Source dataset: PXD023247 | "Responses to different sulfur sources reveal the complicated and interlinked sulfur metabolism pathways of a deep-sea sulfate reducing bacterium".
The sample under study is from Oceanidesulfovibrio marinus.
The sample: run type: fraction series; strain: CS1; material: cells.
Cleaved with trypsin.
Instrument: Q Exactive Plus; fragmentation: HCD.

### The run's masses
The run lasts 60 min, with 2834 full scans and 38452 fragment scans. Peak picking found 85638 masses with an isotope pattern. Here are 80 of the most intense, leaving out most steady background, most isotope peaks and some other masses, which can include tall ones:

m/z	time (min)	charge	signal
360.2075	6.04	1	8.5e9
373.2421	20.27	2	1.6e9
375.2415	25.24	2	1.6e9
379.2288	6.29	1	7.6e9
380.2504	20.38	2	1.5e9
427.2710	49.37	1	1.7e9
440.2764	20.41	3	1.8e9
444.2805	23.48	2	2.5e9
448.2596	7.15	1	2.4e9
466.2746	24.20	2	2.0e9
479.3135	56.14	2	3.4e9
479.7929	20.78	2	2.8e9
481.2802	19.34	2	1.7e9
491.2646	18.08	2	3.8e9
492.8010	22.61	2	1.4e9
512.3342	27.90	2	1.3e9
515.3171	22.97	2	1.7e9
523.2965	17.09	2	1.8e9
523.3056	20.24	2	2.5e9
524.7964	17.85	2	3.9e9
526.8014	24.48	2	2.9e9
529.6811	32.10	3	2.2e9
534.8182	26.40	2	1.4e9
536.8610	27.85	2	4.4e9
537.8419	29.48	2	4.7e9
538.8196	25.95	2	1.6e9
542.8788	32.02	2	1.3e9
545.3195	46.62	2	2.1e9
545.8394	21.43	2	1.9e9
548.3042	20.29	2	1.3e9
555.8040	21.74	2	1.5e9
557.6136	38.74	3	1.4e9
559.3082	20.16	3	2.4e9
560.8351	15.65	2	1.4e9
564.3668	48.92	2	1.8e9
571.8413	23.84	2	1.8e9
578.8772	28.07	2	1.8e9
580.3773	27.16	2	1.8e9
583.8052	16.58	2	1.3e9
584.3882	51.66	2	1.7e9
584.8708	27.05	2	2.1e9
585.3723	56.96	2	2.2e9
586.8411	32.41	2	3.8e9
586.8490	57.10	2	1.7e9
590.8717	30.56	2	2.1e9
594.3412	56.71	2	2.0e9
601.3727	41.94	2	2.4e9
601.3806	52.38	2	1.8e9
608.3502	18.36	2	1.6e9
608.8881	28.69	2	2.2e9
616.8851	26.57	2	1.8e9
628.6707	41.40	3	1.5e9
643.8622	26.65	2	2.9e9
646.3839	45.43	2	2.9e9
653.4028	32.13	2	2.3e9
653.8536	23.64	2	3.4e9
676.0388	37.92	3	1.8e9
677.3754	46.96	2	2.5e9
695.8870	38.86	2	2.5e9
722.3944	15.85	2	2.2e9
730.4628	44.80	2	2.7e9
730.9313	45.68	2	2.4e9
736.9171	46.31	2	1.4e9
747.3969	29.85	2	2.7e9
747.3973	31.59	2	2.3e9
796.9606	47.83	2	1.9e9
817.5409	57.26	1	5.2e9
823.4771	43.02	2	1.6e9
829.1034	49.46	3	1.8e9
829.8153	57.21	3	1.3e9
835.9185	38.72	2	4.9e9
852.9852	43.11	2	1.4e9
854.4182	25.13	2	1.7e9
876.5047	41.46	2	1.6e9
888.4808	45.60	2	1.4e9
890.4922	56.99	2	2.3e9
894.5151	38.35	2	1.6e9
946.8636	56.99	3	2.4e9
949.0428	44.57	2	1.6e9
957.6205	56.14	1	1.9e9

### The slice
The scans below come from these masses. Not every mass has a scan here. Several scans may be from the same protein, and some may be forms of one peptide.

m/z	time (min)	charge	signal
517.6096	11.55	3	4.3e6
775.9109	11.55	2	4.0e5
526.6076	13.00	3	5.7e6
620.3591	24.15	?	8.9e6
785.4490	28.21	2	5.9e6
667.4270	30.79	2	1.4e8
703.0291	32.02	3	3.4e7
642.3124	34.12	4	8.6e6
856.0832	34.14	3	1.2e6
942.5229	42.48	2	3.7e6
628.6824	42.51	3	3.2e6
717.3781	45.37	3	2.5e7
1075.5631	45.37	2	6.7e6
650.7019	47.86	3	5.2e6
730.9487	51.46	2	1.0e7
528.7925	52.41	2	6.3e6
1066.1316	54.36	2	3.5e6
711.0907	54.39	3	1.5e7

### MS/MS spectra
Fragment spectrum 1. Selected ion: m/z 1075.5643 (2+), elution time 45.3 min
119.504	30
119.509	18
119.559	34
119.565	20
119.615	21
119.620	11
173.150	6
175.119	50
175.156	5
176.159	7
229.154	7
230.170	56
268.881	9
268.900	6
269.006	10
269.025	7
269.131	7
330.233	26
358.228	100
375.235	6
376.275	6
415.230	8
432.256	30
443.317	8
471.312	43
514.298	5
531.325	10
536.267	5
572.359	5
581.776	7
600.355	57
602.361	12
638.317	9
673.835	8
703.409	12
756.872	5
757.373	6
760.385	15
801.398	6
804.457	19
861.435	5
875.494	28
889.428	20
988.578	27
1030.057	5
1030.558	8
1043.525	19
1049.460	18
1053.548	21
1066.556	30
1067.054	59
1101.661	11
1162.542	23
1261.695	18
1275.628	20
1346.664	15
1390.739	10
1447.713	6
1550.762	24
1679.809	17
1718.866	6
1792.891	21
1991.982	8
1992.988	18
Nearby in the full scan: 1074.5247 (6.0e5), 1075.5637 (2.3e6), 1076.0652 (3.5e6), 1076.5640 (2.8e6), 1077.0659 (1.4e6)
Suggested sequence: (+229.16)-QLEC(+57.02)EC(+57.02)ILATTAVGSLR
Confidence: 99%
What each peak is: 175.119 -> y1, 230.170 -> tag ion, 330.233 -> a1, 358.228 -> b1, 375.235 -> y3, 415.230 -> y4-NH3, 432.256 -> y4, 443.317 -> a2, 471.312 -> b2, 514.298 -> y5-NH3, 531.325 -> y5, 572.359 -> a3, 600.355 -> b3, 602.361 -> y6, 703.409 -> y7, 760.385 -> b4, 804.457 -> y8, 861.435 -> a5, 875.494 -> y9, 889.428 -> b5, 988.578 -> y10, 1049.460 -> b6, 1066.556 -> p-H2O++, 1067.054 -> p-NH3++, 1101.661 -> y11, 1162.542 -> b7, 1261.695 -> y12, 1275.628 -> b8, 1346.664 -> b9, 1390.739 -> y13, 1447.713 -> b10, 1550.762 -> y14, 1679.809 -> y15, 1718.866 -> b13, 1792.891 -> y16

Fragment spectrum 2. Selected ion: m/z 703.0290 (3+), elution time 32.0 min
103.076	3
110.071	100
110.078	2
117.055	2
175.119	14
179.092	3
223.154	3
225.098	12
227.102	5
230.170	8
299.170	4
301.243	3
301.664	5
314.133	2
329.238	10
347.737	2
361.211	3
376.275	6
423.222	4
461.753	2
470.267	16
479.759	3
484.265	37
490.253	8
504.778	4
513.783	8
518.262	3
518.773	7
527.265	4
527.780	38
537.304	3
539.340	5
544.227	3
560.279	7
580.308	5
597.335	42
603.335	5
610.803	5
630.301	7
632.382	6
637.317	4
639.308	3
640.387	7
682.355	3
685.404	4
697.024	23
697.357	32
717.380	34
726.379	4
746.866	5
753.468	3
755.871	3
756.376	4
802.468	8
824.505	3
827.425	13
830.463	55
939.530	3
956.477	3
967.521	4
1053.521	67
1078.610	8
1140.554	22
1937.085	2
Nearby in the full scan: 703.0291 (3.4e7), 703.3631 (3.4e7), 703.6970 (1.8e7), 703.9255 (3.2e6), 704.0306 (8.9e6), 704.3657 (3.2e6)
Suggested sequence: (+229.16)-MEINLHSPETEPPVER
Confidence: 99%
What each peak is: 110.071 -> imm. H, 175.119 -> y1, 225.098 -> int. HS, 227.102 -> int. PE, 230.170 -> tag ion, 299.170 -> y5++, 314.133 -> int. SPE, 361.211 -> b1, 423.222 -> int. EPPV, 484.265 -> b6++, 490.253 -> b2, 518.262 -> y9-H2O++, 518.773 -> b7-H2O++, 527.265 -> y9++, 527.780 -> b7++, 580.308 -> y5-NH3, 597.335 -> y5, 603.335 -> b3, 630.301 -> y11-H2O++, 639.308 -> y11++, 697.024 -> p-H2O+++, 697.357 -> p-NH3+++, 717.380 -> b4, 726.379 -> y6, 746.866 -> b11-H2O++, 755.871 -> b11++, 756.376 -> b11++ iso1, 802.468 -> a5, 827.425 -> y7, 830.463 -> b5, 939.530 -> a6, 956.477 -> y8, 967.521 -> b6, 1053.521 -> y9, 1140.554 -> y10

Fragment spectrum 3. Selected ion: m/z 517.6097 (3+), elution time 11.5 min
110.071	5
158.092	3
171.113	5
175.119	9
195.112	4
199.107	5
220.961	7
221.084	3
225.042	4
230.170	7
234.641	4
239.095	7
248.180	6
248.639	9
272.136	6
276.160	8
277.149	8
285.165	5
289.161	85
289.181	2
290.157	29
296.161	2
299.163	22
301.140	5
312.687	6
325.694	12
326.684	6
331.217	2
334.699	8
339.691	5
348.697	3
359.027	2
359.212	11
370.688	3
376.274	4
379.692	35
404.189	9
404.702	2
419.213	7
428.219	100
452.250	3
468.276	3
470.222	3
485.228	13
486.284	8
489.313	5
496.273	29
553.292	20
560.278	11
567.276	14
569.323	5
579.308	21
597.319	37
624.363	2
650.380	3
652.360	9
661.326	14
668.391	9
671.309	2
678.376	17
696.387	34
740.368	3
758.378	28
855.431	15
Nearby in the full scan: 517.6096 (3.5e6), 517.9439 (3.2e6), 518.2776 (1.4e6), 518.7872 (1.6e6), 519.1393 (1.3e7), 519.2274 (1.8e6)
Suggested sequence: (+229.16)-EHTVPPTGVN(+0.98)NR
Confidence: 99%
What each peak is: 110.071 -> imm. H, 158.092 -> y1-NH3, 171.113 -> int. PT-CO, 175.119 -> y1, 195.112 -> int. PP, 199.107 -> int. PT, 230.170 -> tag ion, 248.639 -> b2++, 272.136 -> y2-NH3, 289.161 -> y2, 290.157 -> b3-H2O++, 296.161 -> int. PPT, 299.163 -> b3++, 331.217 -> a1, 339.691 -> b4-H2O++, 348.697 -> b4++, 359.212 -> b1, 370.688 -> y7-H2O++, 379.692 -> y7++, 404.189 -> y3, 419.213 -> y8-H2O++, 428.219 -> y8++, 452.250 -> int. PPTGV, 468.276 -> a2, 470.222 -> int. PTGVN(+0.98), 496.273 -> b2, 560.278 -> y5, 567.276 -> int. PPTGVN(+0.98), 569.323 -> a3, 579.308 -> b3-H2O, 597.319 -> b3, 661.326 -> y6, 668.391 -> a4, 678.376 -> b4-H2O, 696.387 -> b4, 740.368 -> y7-H2O, 758.378 -> y7, 855.431 -> y8

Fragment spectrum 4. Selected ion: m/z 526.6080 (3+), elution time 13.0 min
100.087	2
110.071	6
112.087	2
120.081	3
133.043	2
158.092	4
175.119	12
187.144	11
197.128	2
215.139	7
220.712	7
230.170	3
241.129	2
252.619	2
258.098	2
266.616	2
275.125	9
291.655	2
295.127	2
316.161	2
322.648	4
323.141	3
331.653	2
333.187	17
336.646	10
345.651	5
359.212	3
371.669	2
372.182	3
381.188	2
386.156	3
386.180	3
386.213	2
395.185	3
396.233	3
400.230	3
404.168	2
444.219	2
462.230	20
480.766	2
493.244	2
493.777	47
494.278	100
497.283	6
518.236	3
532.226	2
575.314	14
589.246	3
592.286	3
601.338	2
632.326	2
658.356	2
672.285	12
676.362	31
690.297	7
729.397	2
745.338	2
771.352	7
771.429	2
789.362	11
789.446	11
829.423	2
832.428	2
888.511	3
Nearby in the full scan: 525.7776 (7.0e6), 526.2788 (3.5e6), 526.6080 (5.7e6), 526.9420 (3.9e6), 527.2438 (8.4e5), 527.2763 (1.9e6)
Suggested sequence: HHEQGTVITIEGTR
Confidence: 99%
What each peak is: 110.071 -> imm. H, 112.087 -> imm. R-NH3, 158.092 -> y1-NH3, 175.119 -> y1, 187.144 -> int. IT-CO, 197.128 -> int. IT-H2O, 215.139 -> int. IT, 266.616 -> b4++, 275.125 -> b2, 295.127 -> b5++, 316.161 -> y3-NH3, 333.187 -> y3, 336.646 -> b6-H2O++, 345.651 -> b6++, 386.156 -> b3-H2O, 386.180 -> b7-H2O++, 395.185 -> b7++, 404.168 -> b3, 444.219 -> y4-H2O, 462.230 -> y4, 493.244 -> b9-H2O++, 532.226 -> b4, 575.314 -> y5, 589.246 -> b5, 658.356 -> y6-H2O, 672.285 -> b6-H2O, 676.362 -> y6, 690.297 -> b6, 771.352 -> b7-H2O, 771.429 -> y7-H2O, 789.362 -> b7, 789.446 -> y7, 888.511 -> y8

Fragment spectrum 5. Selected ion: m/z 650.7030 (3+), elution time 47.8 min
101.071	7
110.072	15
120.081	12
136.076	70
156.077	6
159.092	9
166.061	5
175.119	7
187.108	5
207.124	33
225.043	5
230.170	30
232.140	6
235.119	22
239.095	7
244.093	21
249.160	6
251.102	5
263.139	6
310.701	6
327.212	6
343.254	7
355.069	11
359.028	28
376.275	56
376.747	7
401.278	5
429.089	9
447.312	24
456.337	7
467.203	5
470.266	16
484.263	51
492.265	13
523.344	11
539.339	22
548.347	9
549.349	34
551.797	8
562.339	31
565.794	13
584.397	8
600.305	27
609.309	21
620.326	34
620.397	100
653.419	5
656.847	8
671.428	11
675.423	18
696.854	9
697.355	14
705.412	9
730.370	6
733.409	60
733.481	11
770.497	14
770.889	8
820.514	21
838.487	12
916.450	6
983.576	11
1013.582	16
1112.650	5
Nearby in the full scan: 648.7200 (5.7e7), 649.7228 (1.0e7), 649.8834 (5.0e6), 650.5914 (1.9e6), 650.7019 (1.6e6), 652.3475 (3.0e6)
Suggested sequence: (+229.16)-FDQIPHYSLPFK(+229.16)
Confidence: 99%
What each peak is: 101.071 -> imm. Q, 110.072 -> imm. H, 120.081 -> imm. F, 136.076 -> imm. Y, 207.124 -> int. PH-CO, 230.170 -> tag ion, 235.119 -> int. PH, 244.093 -> int. DQ, 251.102 -> int. YS, 310.701 -> y3++, 376.275 -> y1, 484.263 -> b6++, 492.265 -> b2, 523.344 -> y2, 565.794 -> b7++, 600.305 -> b8-H2O++, 609.309 -> b8++, 620.326 -> b3, 620.397 -> y3, 656.847 -> b9-H2O++, 705.412 -> a4, 733.409 -> b4, 733.481 -> y4, 820.514 -> y5, 983.576 -> y6

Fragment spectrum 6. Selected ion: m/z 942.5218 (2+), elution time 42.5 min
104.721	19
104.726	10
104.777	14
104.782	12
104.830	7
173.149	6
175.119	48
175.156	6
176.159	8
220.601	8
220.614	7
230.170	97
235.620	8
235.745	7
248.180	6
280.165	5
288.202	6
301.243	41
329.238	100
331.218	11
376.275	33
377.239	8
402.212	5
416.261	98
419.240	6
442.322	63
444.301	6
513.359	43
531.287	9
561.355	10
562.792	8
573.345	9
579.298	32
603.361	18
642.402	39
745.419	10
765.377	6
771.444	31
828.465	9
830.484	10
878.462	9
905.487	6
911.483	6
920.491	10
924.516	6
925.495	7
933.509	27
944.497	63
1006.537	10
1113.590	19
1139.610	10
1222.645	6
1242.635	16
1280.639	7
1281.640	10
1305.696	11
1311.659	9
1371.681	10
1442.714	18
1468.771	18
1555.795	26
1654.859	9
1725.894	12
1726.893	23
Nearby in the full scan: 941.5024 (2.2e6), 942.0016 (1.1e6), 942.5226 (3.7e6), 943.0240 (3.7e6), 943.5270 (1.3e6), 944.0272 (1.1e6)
Suggested sequence: (+229.16)-VLAEEGDPVTLDQLR
Confidence: 99%
What each peak is: 175.119 -> y1, 230.170 -> tag ion, 288.202 -> y2, 301.243 -> a1, 329.238 -> b1, 416.261 -> y3, 442.322 -> b2, 513.359 -> b3, 531.287 -> y4, 642.402 -> b4, 745.419 -> y6, 771.444 -> b5, 828.465 -> b6, 924.516 -> y8-NH3, 933.509 -> p-H2O++, 1113.590 -> y10, 1139.610 -> b9, 1222.645 -> b10-H2O, 1242.635 -> y11, 1371.681 -> y12, 1442.714 -> y13, 1468.771 -> b12, 1555.795 -> y14

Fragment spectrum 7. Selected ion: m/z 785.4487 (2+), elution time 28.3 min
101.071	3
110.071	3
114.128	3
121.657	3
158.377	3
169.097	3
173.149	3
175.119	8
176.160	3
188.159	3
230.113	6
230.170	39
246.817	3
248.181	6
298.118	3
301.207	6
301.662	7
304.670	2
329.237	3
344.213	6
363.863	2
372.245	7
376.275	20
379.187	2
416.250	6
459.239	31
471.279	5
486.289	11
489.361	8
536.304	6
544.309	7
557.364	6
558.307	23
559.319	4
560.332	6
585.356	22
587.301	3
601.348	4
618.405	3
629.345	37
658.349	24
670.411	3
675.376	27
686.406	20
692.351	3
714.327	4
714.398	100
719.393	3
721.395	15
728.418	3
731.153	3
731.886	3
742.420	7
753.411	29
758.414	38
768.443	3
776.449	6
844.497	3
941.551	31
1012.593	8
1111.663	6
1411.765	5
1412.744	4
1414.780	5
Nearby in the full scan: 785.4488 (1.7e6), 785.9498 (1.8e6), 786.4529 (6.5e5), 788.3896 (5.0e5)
Suggested sequence: (+229.16)-NDVAPPEELK(+229.16)
Confidence: 99%
What each peak is: 230.170 -> tag ion, 344.213 -> b1, 376.275 -> y1, 459.239 -> b2, 471.279 -> y6++, 489.361 -> y2, 558.307 -> b3, 601.348 -> a4, 618.405 -> y3, 629.345 -> b4, 776.449 -> p-H2O++, 844.497 -> y5, 941.551 -> y6, 1012.593 -> y7, 1111.663 -> y8

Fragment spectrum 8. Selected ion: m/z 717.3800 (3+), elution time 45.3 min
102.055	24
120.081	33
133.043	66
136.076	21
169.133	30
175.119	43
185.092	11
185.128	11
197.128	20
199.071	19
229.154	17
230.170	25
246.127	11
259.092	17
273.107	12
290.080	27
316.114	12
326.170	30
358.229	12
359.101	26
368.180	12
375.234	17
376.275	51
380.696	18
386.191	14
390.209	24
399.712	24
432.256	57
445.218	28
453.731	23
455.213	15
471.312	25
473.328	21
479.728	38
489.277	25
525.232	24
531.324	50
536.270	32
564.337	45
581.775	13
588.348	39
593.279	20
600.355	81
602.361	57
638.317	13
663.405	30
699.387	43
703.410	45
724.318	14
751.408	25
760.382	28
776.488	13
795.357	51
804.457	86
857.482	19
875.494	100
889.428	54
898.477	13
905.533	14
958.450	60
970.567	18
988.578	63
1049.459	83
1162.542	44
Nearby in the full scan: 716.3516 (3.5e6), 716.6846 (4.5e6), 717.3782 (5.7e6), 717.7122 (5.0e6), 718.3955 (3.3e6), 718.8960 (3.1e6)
Same neutral mass as scan 1, at another charge and at about the same time. The peaks in common include scan 1's y3, y4, y5, y6, y7, y8, y9 and y10.
Suggested sequence: (+229.16)-QLEC(+57.02)EC(+57.02)ILATTAVGSLR
Confidence: 99%
What each peak is: 102.055 -> imm. E, 133.043 -> imm. C(cam), 175.119 -> y1, 185.128 -> int. LA, 230.170 -> tag ion, 290.080 -> int. EC(+57.02), 358.229 -> b1, 375.234 -> y3, 432.256 -> y4, 471.312 -> b2, 531.324 -> y5, 600.355 -> b3, 602.361 -> y6, 703.410 -> y7, 760.382 -> b4, 804.457 -> y8, 857.482 -> y9-H2O, 875.494 -> y9, 889.428 -> b5, 970.567 -> y10-H2O, 988.578 -> y10, 1049.459 -> b6, 1162.542 -> b7

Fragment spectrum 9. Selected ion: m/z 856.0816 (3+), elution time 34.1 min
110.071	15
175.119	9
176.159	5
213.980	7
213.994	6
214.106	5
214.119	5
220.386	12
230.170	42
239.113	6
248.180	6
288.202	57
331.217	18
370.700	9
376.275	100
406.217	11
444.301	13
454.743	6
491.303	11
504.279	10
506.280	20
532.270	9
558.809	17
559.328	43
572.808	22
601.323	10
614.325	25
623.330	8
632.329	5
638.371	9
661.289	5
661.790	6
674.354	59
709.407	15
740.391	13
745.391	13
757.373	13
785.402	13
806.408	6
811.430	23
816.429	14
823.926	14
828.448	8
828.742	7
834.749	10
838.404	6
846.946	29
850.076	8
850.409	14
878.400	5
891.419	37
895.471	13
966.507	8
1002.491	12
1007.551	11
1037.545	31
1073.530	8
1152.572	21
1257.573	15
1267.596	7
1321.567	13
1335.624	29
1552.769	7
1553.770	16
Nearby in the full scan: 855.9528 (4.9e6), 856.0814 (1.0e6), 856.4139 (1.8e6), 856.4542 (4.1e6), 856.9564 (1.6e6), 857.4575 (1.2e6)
Suggested sequence: (+229.16)-FEPHAPVHTPM(+15.99)ADPFDEDLR
Confidence: 99%
What each peak is: 110.071 -> imm. H, 175.119 -> y1, 230.170 -> tag ion, 288.202 -> y2, 370.700 -> b4++, 406.217 -> b5++, 454.743 -> b6++, 504.279 -> b7++, 506.280 -> b2, 532.270 -> y4, 572.808 -> b8++, 614.325 -> b9-H2O++, 623.330 -> b9++, 661.289 -> y11++, 661.790 -> y11++ iso1, 740.391 -> b4, 811.430 -> b5, 834.749 -> p-CH4SO+++, 838.404 -> b13++, 850.076 -> p-H2O+++, 850.409 -> p-NH3+++, 878.400 -> y15++, 891.419 -> y7, 1007.551 -> b7, 1257.573 -> y11-CH4SO, 1321.567 -> y11
Another precursor seems to contribute: (+229.16)-TLDDAAGEAFDK(+229.16) [z=2] - 376.275 -> y1, 444.301 -> b2, 491.303 -> y2, 559.328 -> b3, 638.371 -> y3, 674.354 -> b4, 709.407 -> y4, 745.391 -> b5, 816.429 -> b6, 895.471 -> y6, 966.507 -> y7, 1002.491 -> b8, 1037.545 -> y8, 1073.530 -> b9, 1152.572 -> y9, 1267.596 -> y10, 1335.624 -> b11

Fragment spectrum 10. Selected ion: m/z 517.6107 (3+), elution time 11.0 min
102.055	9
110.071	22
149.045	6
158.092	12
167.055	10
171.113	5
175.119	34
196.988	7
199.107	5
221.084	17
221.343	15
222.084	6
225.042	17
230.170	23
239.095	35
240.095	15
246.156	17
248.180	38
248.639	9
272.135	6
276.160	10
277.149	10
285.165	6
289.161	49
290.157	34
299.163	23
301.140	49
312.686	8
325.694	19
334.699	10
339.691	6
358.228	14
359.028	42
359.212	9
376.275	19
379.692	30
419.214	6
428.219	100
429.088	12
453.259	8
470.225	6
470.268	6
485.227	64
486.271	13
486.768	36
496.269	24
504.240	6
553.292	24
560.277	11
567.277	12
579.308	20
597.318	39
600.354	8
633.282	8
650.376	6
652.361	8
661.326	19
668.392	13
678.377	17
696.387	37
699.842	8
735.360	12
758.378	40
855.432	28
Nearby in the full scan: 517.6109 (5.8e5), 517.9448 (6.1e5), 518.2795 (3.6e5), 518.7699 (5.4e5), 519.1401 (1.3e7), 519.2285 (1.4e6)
Same precursor as scan 3. Recurring here: that scan's y1, y2, y5, y6, y7, y7++, y8 and y8++.
Suggested sequence: (+229.16)-EHTVPPTGVN(+0.98)NR
Confidence: 98%
What each peak is: 102.055 -> imm. E, 110.071 -> imm. H, 158.092 -> y1-NH3, 171.113 -> int. PT-CO, 175.119 -> y1, 199.107 -> int. PT, 230.170 -> tag ion, 248.639 -> b2++, 272.135 -> y2-NH3, 289.161 -> y2, 290.157 -> b3-H2O++, 299.163 -> b3++, 339.691 -> b4-H2O++, 359.212 -> b1, 379.692 -> y7++, 419.214 -> y8-H2O++, 428.219 -> y8++, 470.225 -> int. PTGVN(+0.98), 496.269 -> b2, 560.277 -> y5, 567.277 -> int. PPTGVN(+0.98), 579.308 -> b3-H2O, 597.318 -> b3, 661.326 -> y6, 668.392 -> a4, 678.377 -> b4-H2O, 696.387 -> b4, 758.378 -> y7, 855.432 -> y8

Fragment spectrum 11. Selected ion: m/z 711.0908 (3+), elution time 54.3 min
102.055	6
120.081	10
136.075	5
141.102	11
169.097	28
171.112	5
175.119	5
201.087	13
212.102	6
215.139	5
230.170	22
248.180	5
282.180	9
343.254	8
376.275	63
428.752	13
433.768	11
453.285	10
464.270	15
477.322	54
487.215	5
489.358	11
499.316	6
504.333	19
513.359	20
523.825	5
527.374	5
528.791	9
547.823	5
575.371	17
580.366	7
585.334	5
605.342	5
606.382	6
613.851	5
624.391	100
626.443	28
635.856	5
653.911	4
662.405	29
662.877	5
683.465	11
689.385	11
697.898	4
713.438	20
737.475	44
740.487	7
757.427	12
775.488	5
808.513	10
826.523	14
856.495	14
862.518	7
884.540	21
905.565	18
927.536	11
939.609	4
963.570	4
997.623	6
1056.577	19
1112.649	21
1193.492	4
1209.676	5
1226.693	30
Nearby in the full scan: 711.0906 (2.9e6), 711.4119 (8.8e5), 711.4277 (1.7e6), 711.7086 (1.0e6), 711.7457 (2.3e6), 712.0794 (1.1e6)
Suggested sequence: (+229.16)-IGIIGGSGLDNPAIFTK(+229.16)
Confidence: 99%
What each peak is: 120.081 -> imm. F, 141.102 -> int. PA-CO, 169.097 -> int. PA, 171.112 -> int. GI, 212.102 -> int. NP, 230.170 -> tag ion, 282.180 -> int. PAI, 343.254 -> b1, 376.275 -> y1, 453.285 -> y6++, 477.322 -> y2, 513.359 -> b3, 606.382 -> y3-H2O, 624.391 -> y3, 626.443 -> b4, 683.465 -> b5, 737.475 -> y4, 740.487 -> b6, 808.513 -> y5, 884.540 -> b8, 905.565 -> y6, 997.623 -> b9, 1112.649 -> b10, 1209.676 -> b11-NH3, 1226.693 -> b11

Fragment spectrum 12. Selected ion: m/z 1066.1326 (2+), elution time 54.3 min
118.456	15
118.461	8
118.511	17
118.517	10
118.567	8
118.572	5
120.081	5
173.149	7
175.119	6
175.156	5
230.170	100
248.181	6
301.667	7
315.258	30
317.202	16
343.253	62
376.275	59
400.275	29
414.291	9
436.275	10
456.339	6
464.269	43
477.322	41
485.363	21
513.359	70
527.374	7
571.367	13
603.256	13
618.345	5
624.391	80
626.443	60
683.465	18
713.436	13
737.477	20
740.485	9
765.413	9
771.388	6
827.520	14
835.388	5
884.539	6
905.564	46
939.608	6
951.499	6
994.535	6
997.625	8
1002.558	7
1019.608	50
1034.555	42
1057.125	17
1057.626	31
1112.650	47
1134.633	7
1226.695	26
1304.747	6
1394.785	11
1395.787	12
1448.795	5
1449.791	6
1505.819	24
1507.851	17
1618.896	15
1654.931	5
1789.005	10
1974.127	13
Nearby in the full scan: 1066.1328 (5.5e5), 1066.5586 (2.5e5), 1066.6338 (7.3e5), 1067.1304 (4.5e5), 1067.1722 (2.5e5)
The same neutral mass as scan 11, in a different charge state and at about the same time. The peaks in common include scan 11's b9, b10, b11, y1, y2, y3, y4 and y6.
Suggested sequence: (+229.16)-IGIIGGSGLDNPAIFTK(+229.16)
Confidence: 99%
What each peak is: 120.081 -> imm. F, 230.170 -> tag ion, 315.258 -> a1, 343.253 -> b1, 376.275 -> y1, 400.275 -> b2, 477.322 -> y2, 485.363 -> a3, 513.359 -> b3, 624.391 -> y3, 626.443 -> b4, 683.465 -> b5, 737.477 -> y4, 740.485 -> b6, 827.520 -> b7, 884.539 -> b8, 905.564 -> y6, 997.625 -> b9, 1019.608 -> y7, 1057.125 -> p-H2O++, 1057.626 -> p-H2O++ iso1, 1112.650 -> b10, 1134.633 -> y8, 1226.695 -> b11, 1304.747 -> y10, 1394.785 -> b13, 1395.787 -> b13 iso1, 1448.795 -> y12, 1449.791 -> y12 iso1, 1505.819 -> y13, 1618.896 -> y14, 1654.931 -> b15, 1789.005 -> y16

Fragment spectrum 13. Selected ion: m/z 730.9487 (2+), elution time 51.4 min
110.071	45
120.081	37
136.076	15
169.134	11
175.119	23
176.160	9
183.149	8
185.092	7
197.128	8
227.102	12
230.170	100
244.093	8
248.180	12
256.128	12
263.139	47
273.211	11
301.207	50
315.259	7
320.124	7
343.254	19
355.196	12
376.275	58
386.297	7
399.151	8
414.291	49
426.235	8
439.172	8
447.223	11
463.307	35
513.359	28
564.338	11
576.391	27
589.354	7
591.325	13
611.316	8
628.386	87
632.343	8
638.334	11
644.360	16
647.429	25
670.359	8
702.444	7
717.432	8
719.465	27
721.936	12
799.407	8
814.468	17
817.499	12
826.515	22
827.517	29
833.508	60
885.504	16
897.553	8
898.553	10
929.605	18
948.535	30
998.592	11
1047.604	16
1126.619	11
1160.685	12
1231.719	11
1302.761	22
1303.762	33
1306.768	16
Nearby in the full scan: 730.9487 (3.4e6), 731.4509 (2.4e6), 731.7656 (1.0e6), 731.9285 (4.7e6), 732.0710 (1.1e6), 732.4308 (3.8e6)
Suggested sequence: (+229.16)-ALVDWALSK(+229.16)
Confidence: 99%
What each peak is: 230.170 -> tag ion, 273.211 -> a1, 301.207 -> b1, 376.275 -> y1, 386.297 -> a2, 414.291 -> b2, 463.307 -> y2, 513.359 -> b3, 576.391 -> y3, 628.386 -> b4, 647.429 -> y4, 721.936 -> p-H2O++, 814.468 -> b5, 833.508 -> y5, 885.504 -> b6, 948.535 -> y6, 998.592 -> b7, 1047.604 -> y7, 1160.685 -> y8

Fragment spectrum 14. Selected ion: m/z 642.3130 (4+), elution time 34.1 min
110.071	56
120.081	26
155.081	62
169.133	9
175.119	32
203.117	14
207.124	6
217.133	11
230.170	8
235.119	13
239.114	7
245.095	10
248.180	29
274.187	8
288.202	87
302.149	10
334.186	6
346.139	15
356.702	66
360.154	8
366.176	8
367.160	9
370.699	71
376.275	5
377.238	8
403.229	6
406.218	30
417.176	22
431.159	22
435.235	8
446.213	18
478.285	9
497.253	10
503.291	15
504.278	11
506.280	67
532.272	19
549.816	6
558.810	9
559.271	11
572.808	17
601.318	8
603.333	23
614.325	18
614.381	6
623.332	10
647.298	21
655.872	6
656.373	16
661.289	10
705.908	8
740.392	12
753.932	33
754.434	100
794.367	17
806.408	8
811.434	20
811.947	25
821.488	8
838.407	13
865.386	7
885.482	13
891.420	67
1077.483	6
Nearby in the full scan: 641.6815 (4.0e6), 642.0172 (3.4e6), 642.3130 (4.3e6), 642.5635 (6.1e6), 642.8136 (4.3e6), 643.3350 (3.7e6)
Same neutral mass as scan 9, at another charge and at about the same time. Recurring here: that scan's b8++, b9++, b13++, y1, y2, y4, y7 and y11++.
Suggested sequence: (+229.16)-FEPHAPVHTPM(+15.99)ADPFDEDLR
Confidence: 99%
What each peak is: 110.071 -> imm. H, 120.081 -> imm. F, 175.119 -> y1, 207.124 -> int. PH-CO, 230.170 -> tag ion, 235.119 -> int. PH, 239.114 -> int. HT, 245.095 -> int. PM(+15.99), 288.202 -> y2, 334.186 -> int. PVH, 360.154 -> int. DPF, 370.699 -> b4++, 377.238 -> b1, 403.229 -> y3, 406.218 -> b5++, 417.176 -> int. TPM(+15.99)A, 431.159 -> int. PM(+15.99)AD, 435.235 -> int. PVHT, 446.213 -> y7++, 478.285 -> a2, 497.253 -> b11+++, 504.278 -> b7++, 506.280 -> b2, 532.272 -> y4, 559.271 -> b13+++, 572.808 -> b8++, 603.333 -> b3, 614.325 -> b9-H2O++, 623.332 -> b9++, 647.298 -> y5, 661.289 -> y11++, 740.392 -> b4, 794.367 -> y6, 811.434 -> b5, 838.407 -> b13++, 891.420 -> y7, 1077.483 -> y9

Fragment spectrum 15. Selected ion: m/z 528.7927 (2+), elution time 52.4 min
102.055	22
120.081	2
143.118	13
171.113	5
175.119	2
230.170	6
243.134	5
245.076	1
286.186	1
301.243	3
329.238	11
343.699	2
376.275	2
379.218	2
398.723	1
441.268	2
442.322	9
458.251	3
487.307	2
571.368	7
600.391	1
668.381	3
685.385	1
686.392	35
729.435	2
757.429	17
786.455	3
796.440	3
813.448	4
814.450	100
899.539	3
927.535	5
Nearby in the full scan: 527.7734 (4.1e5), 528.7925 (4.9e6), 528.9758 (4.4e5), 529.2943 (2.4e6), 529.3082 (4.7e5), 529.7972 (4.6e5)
Suggested sequence: unknown

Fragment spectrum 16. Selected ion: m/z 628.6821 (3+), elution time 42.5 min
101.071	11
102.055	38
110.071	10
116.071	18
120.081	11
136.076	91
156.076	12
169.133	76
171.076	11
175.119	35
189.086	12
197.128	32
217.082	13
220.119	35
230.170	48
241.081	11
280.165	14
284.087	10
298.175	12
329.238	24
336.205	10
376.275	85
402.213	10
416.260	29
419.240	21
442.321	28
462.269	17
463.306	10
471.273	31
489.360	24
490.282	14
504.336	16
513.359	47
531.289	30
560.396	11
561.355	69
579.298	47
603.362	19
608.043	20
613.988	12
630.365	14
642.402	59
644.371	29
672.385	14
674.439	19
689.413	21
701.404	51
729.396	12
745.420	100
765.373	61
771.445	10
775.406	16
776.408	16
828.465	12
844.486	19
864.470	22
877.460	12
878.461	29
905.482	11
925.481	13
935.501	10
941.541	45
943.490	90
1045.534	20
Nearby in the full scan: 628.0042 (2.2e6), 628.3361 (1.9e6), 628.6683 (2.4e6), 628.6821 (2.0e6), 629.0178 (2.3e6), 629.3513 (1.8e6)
Same neutral mass as scan 6, in a different charge state and at about the same time. Shared peaks include scan 6's b3, b4, b5, b6, y1, y3, y4 and y6.
Suggested sequence: (+229.16)-VLAEEGDPVTLDQLR
Confidence: 99%
What each peak is: 101.071 -> imm. Q, 102.055 -> imm. E, 175.119 -> y1, 230.170 -> tag ion, 280.165 -> int. PVT-H2O, 298.175 -> int. PVT, 329.238 -> b1, 416.260 -> y3, 442.321 -> b2, 462.269 -> y8-H2O++, 471.273 -> y8++, 513.359 -> b3, 531.289 -> y4, 642.402 -> b4, 644.371 -> y5, 745.420 -> y6, 771.445 -> b5, 828.465 -> b6, 844.486 -> y7, 925.481 -> b7-H2O, 941.541 -> y8, 943.490 -> b7
Another precursor seems to contribute: (+229.16)-FSDWITSEQGQK(+229.16) [z=3] - 376.275 -> y1, 504.336 -> y2, 561.355 -> y3, 579.298 -> b3, 689.413 -> y4, 765.373 -> b4, 878.461 -> b5, 905.482 -> y6

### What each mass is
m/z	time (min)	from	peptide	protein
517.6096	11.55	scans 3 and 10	(+229.16)-EHTVPPTGVN(+0.98)NR	Purine nucleoside phosphorylase (A0ABX6NBT3)
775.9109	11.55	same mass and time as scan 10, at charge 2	(+229.16)-EHTVPPTGVN(+0.98)NR	Purine nucleoside phosphorylase (A0ABX6NBT3)
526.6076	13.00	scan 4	HHEQGTVITIEGTR	Purine nucleoside phosphorylase (A0ABX6NBT3)
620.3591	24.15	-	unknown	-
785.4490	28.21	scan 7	(+229.16)-NDVAPPEELK(+229.16)	ABC transporter substrate-binding protein (A0A6P1ZM45)
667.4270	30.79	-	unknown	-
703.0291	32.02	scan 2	(+229.16)-MEINLHSPETEPPVER	Uncharacterized protein (A0A6P1ZM83)
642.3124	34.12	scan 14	(+229.16)-FEPHAPVHTPM(+15.99)ADPFDEDLR	Purine nucleoside phosphorylase (A0ABX6NBT3)
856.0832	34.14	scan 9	(+229.16)-FEPHAPVHTPM(+15.99)ADPFDEDLR	Purine nucleoside phosphorylase (A0ABX6NBT3)
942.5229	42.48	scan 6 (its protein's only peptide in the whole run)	(+229.16)-VLAEEGDPVTLDQLR	Polyprenyl synthetase family protein (A0A6P1ZGW4) (rests on one peptide)
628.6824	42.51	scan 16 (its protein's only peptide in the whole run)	(+229.16)-VLAEEGDPVTLDQLR	Polyprenyl synthetase family protein (A0A6P1ZGW4) (rests on one peptide)
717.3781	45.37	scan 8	(+229.16)-QLEC(+57.02)EC(+57.02)ILATTAVGSLR	Purine nucleoside phosphorylase (A0ABX6NBT3)
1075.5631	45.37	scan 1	(+229.16)-QLEC(+57.02)EC(+57.02)ILATTAVGSLR	Purine nucleoside phosphorylase (A0ABX6NBT3)
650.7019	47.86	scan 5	(+229.16)-FDQIPHYSLPFK(+229.16)	Uncharacterized protein (A0A6P1ZM83)
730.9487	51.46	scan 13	(+229.16)-ALVDWALSK(+229.16)	ABC transporter substrate-binding protein (A0A6P1ZM45)
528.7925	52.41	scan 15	unknown	-
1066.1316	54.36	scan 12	(+229.16)-IGIIGGSGLDNPAIFTK(+229.16)	Purine nucleoside phosphorylase (A0ABX6NBT3)
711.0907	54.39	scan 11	(+229.16)-IGIIGGSGLDNPAIFTK(+229.16)	Purine nucleoside phosphorylase (A0ABX6NBT3)

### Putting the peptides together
- Scans 1, 3, 4, 8, 9, 10, 11, 12 and 14: 5 peptides of Purine nucleoside phosphorylase (E8L03_03545, A0ABX6NBT3). These scans cover residues 4-20, 56-67, 75-91, 120-139 and 153-166 of its 248 residues.
- Scans 2 and 5: 2 peptides of Uncharacterized protein (DQK91_07170, A0A6P1ZM83). These scans cover residues 1-16 and 132-143 of its 162 residues.
- Scans 7 and 13: 2 peptides of ABC transporter substrate-binding protein (DQK91_01310, A0A6P1ZM45). These scans cover residues 267-275 and 292-301 of its 333 residues.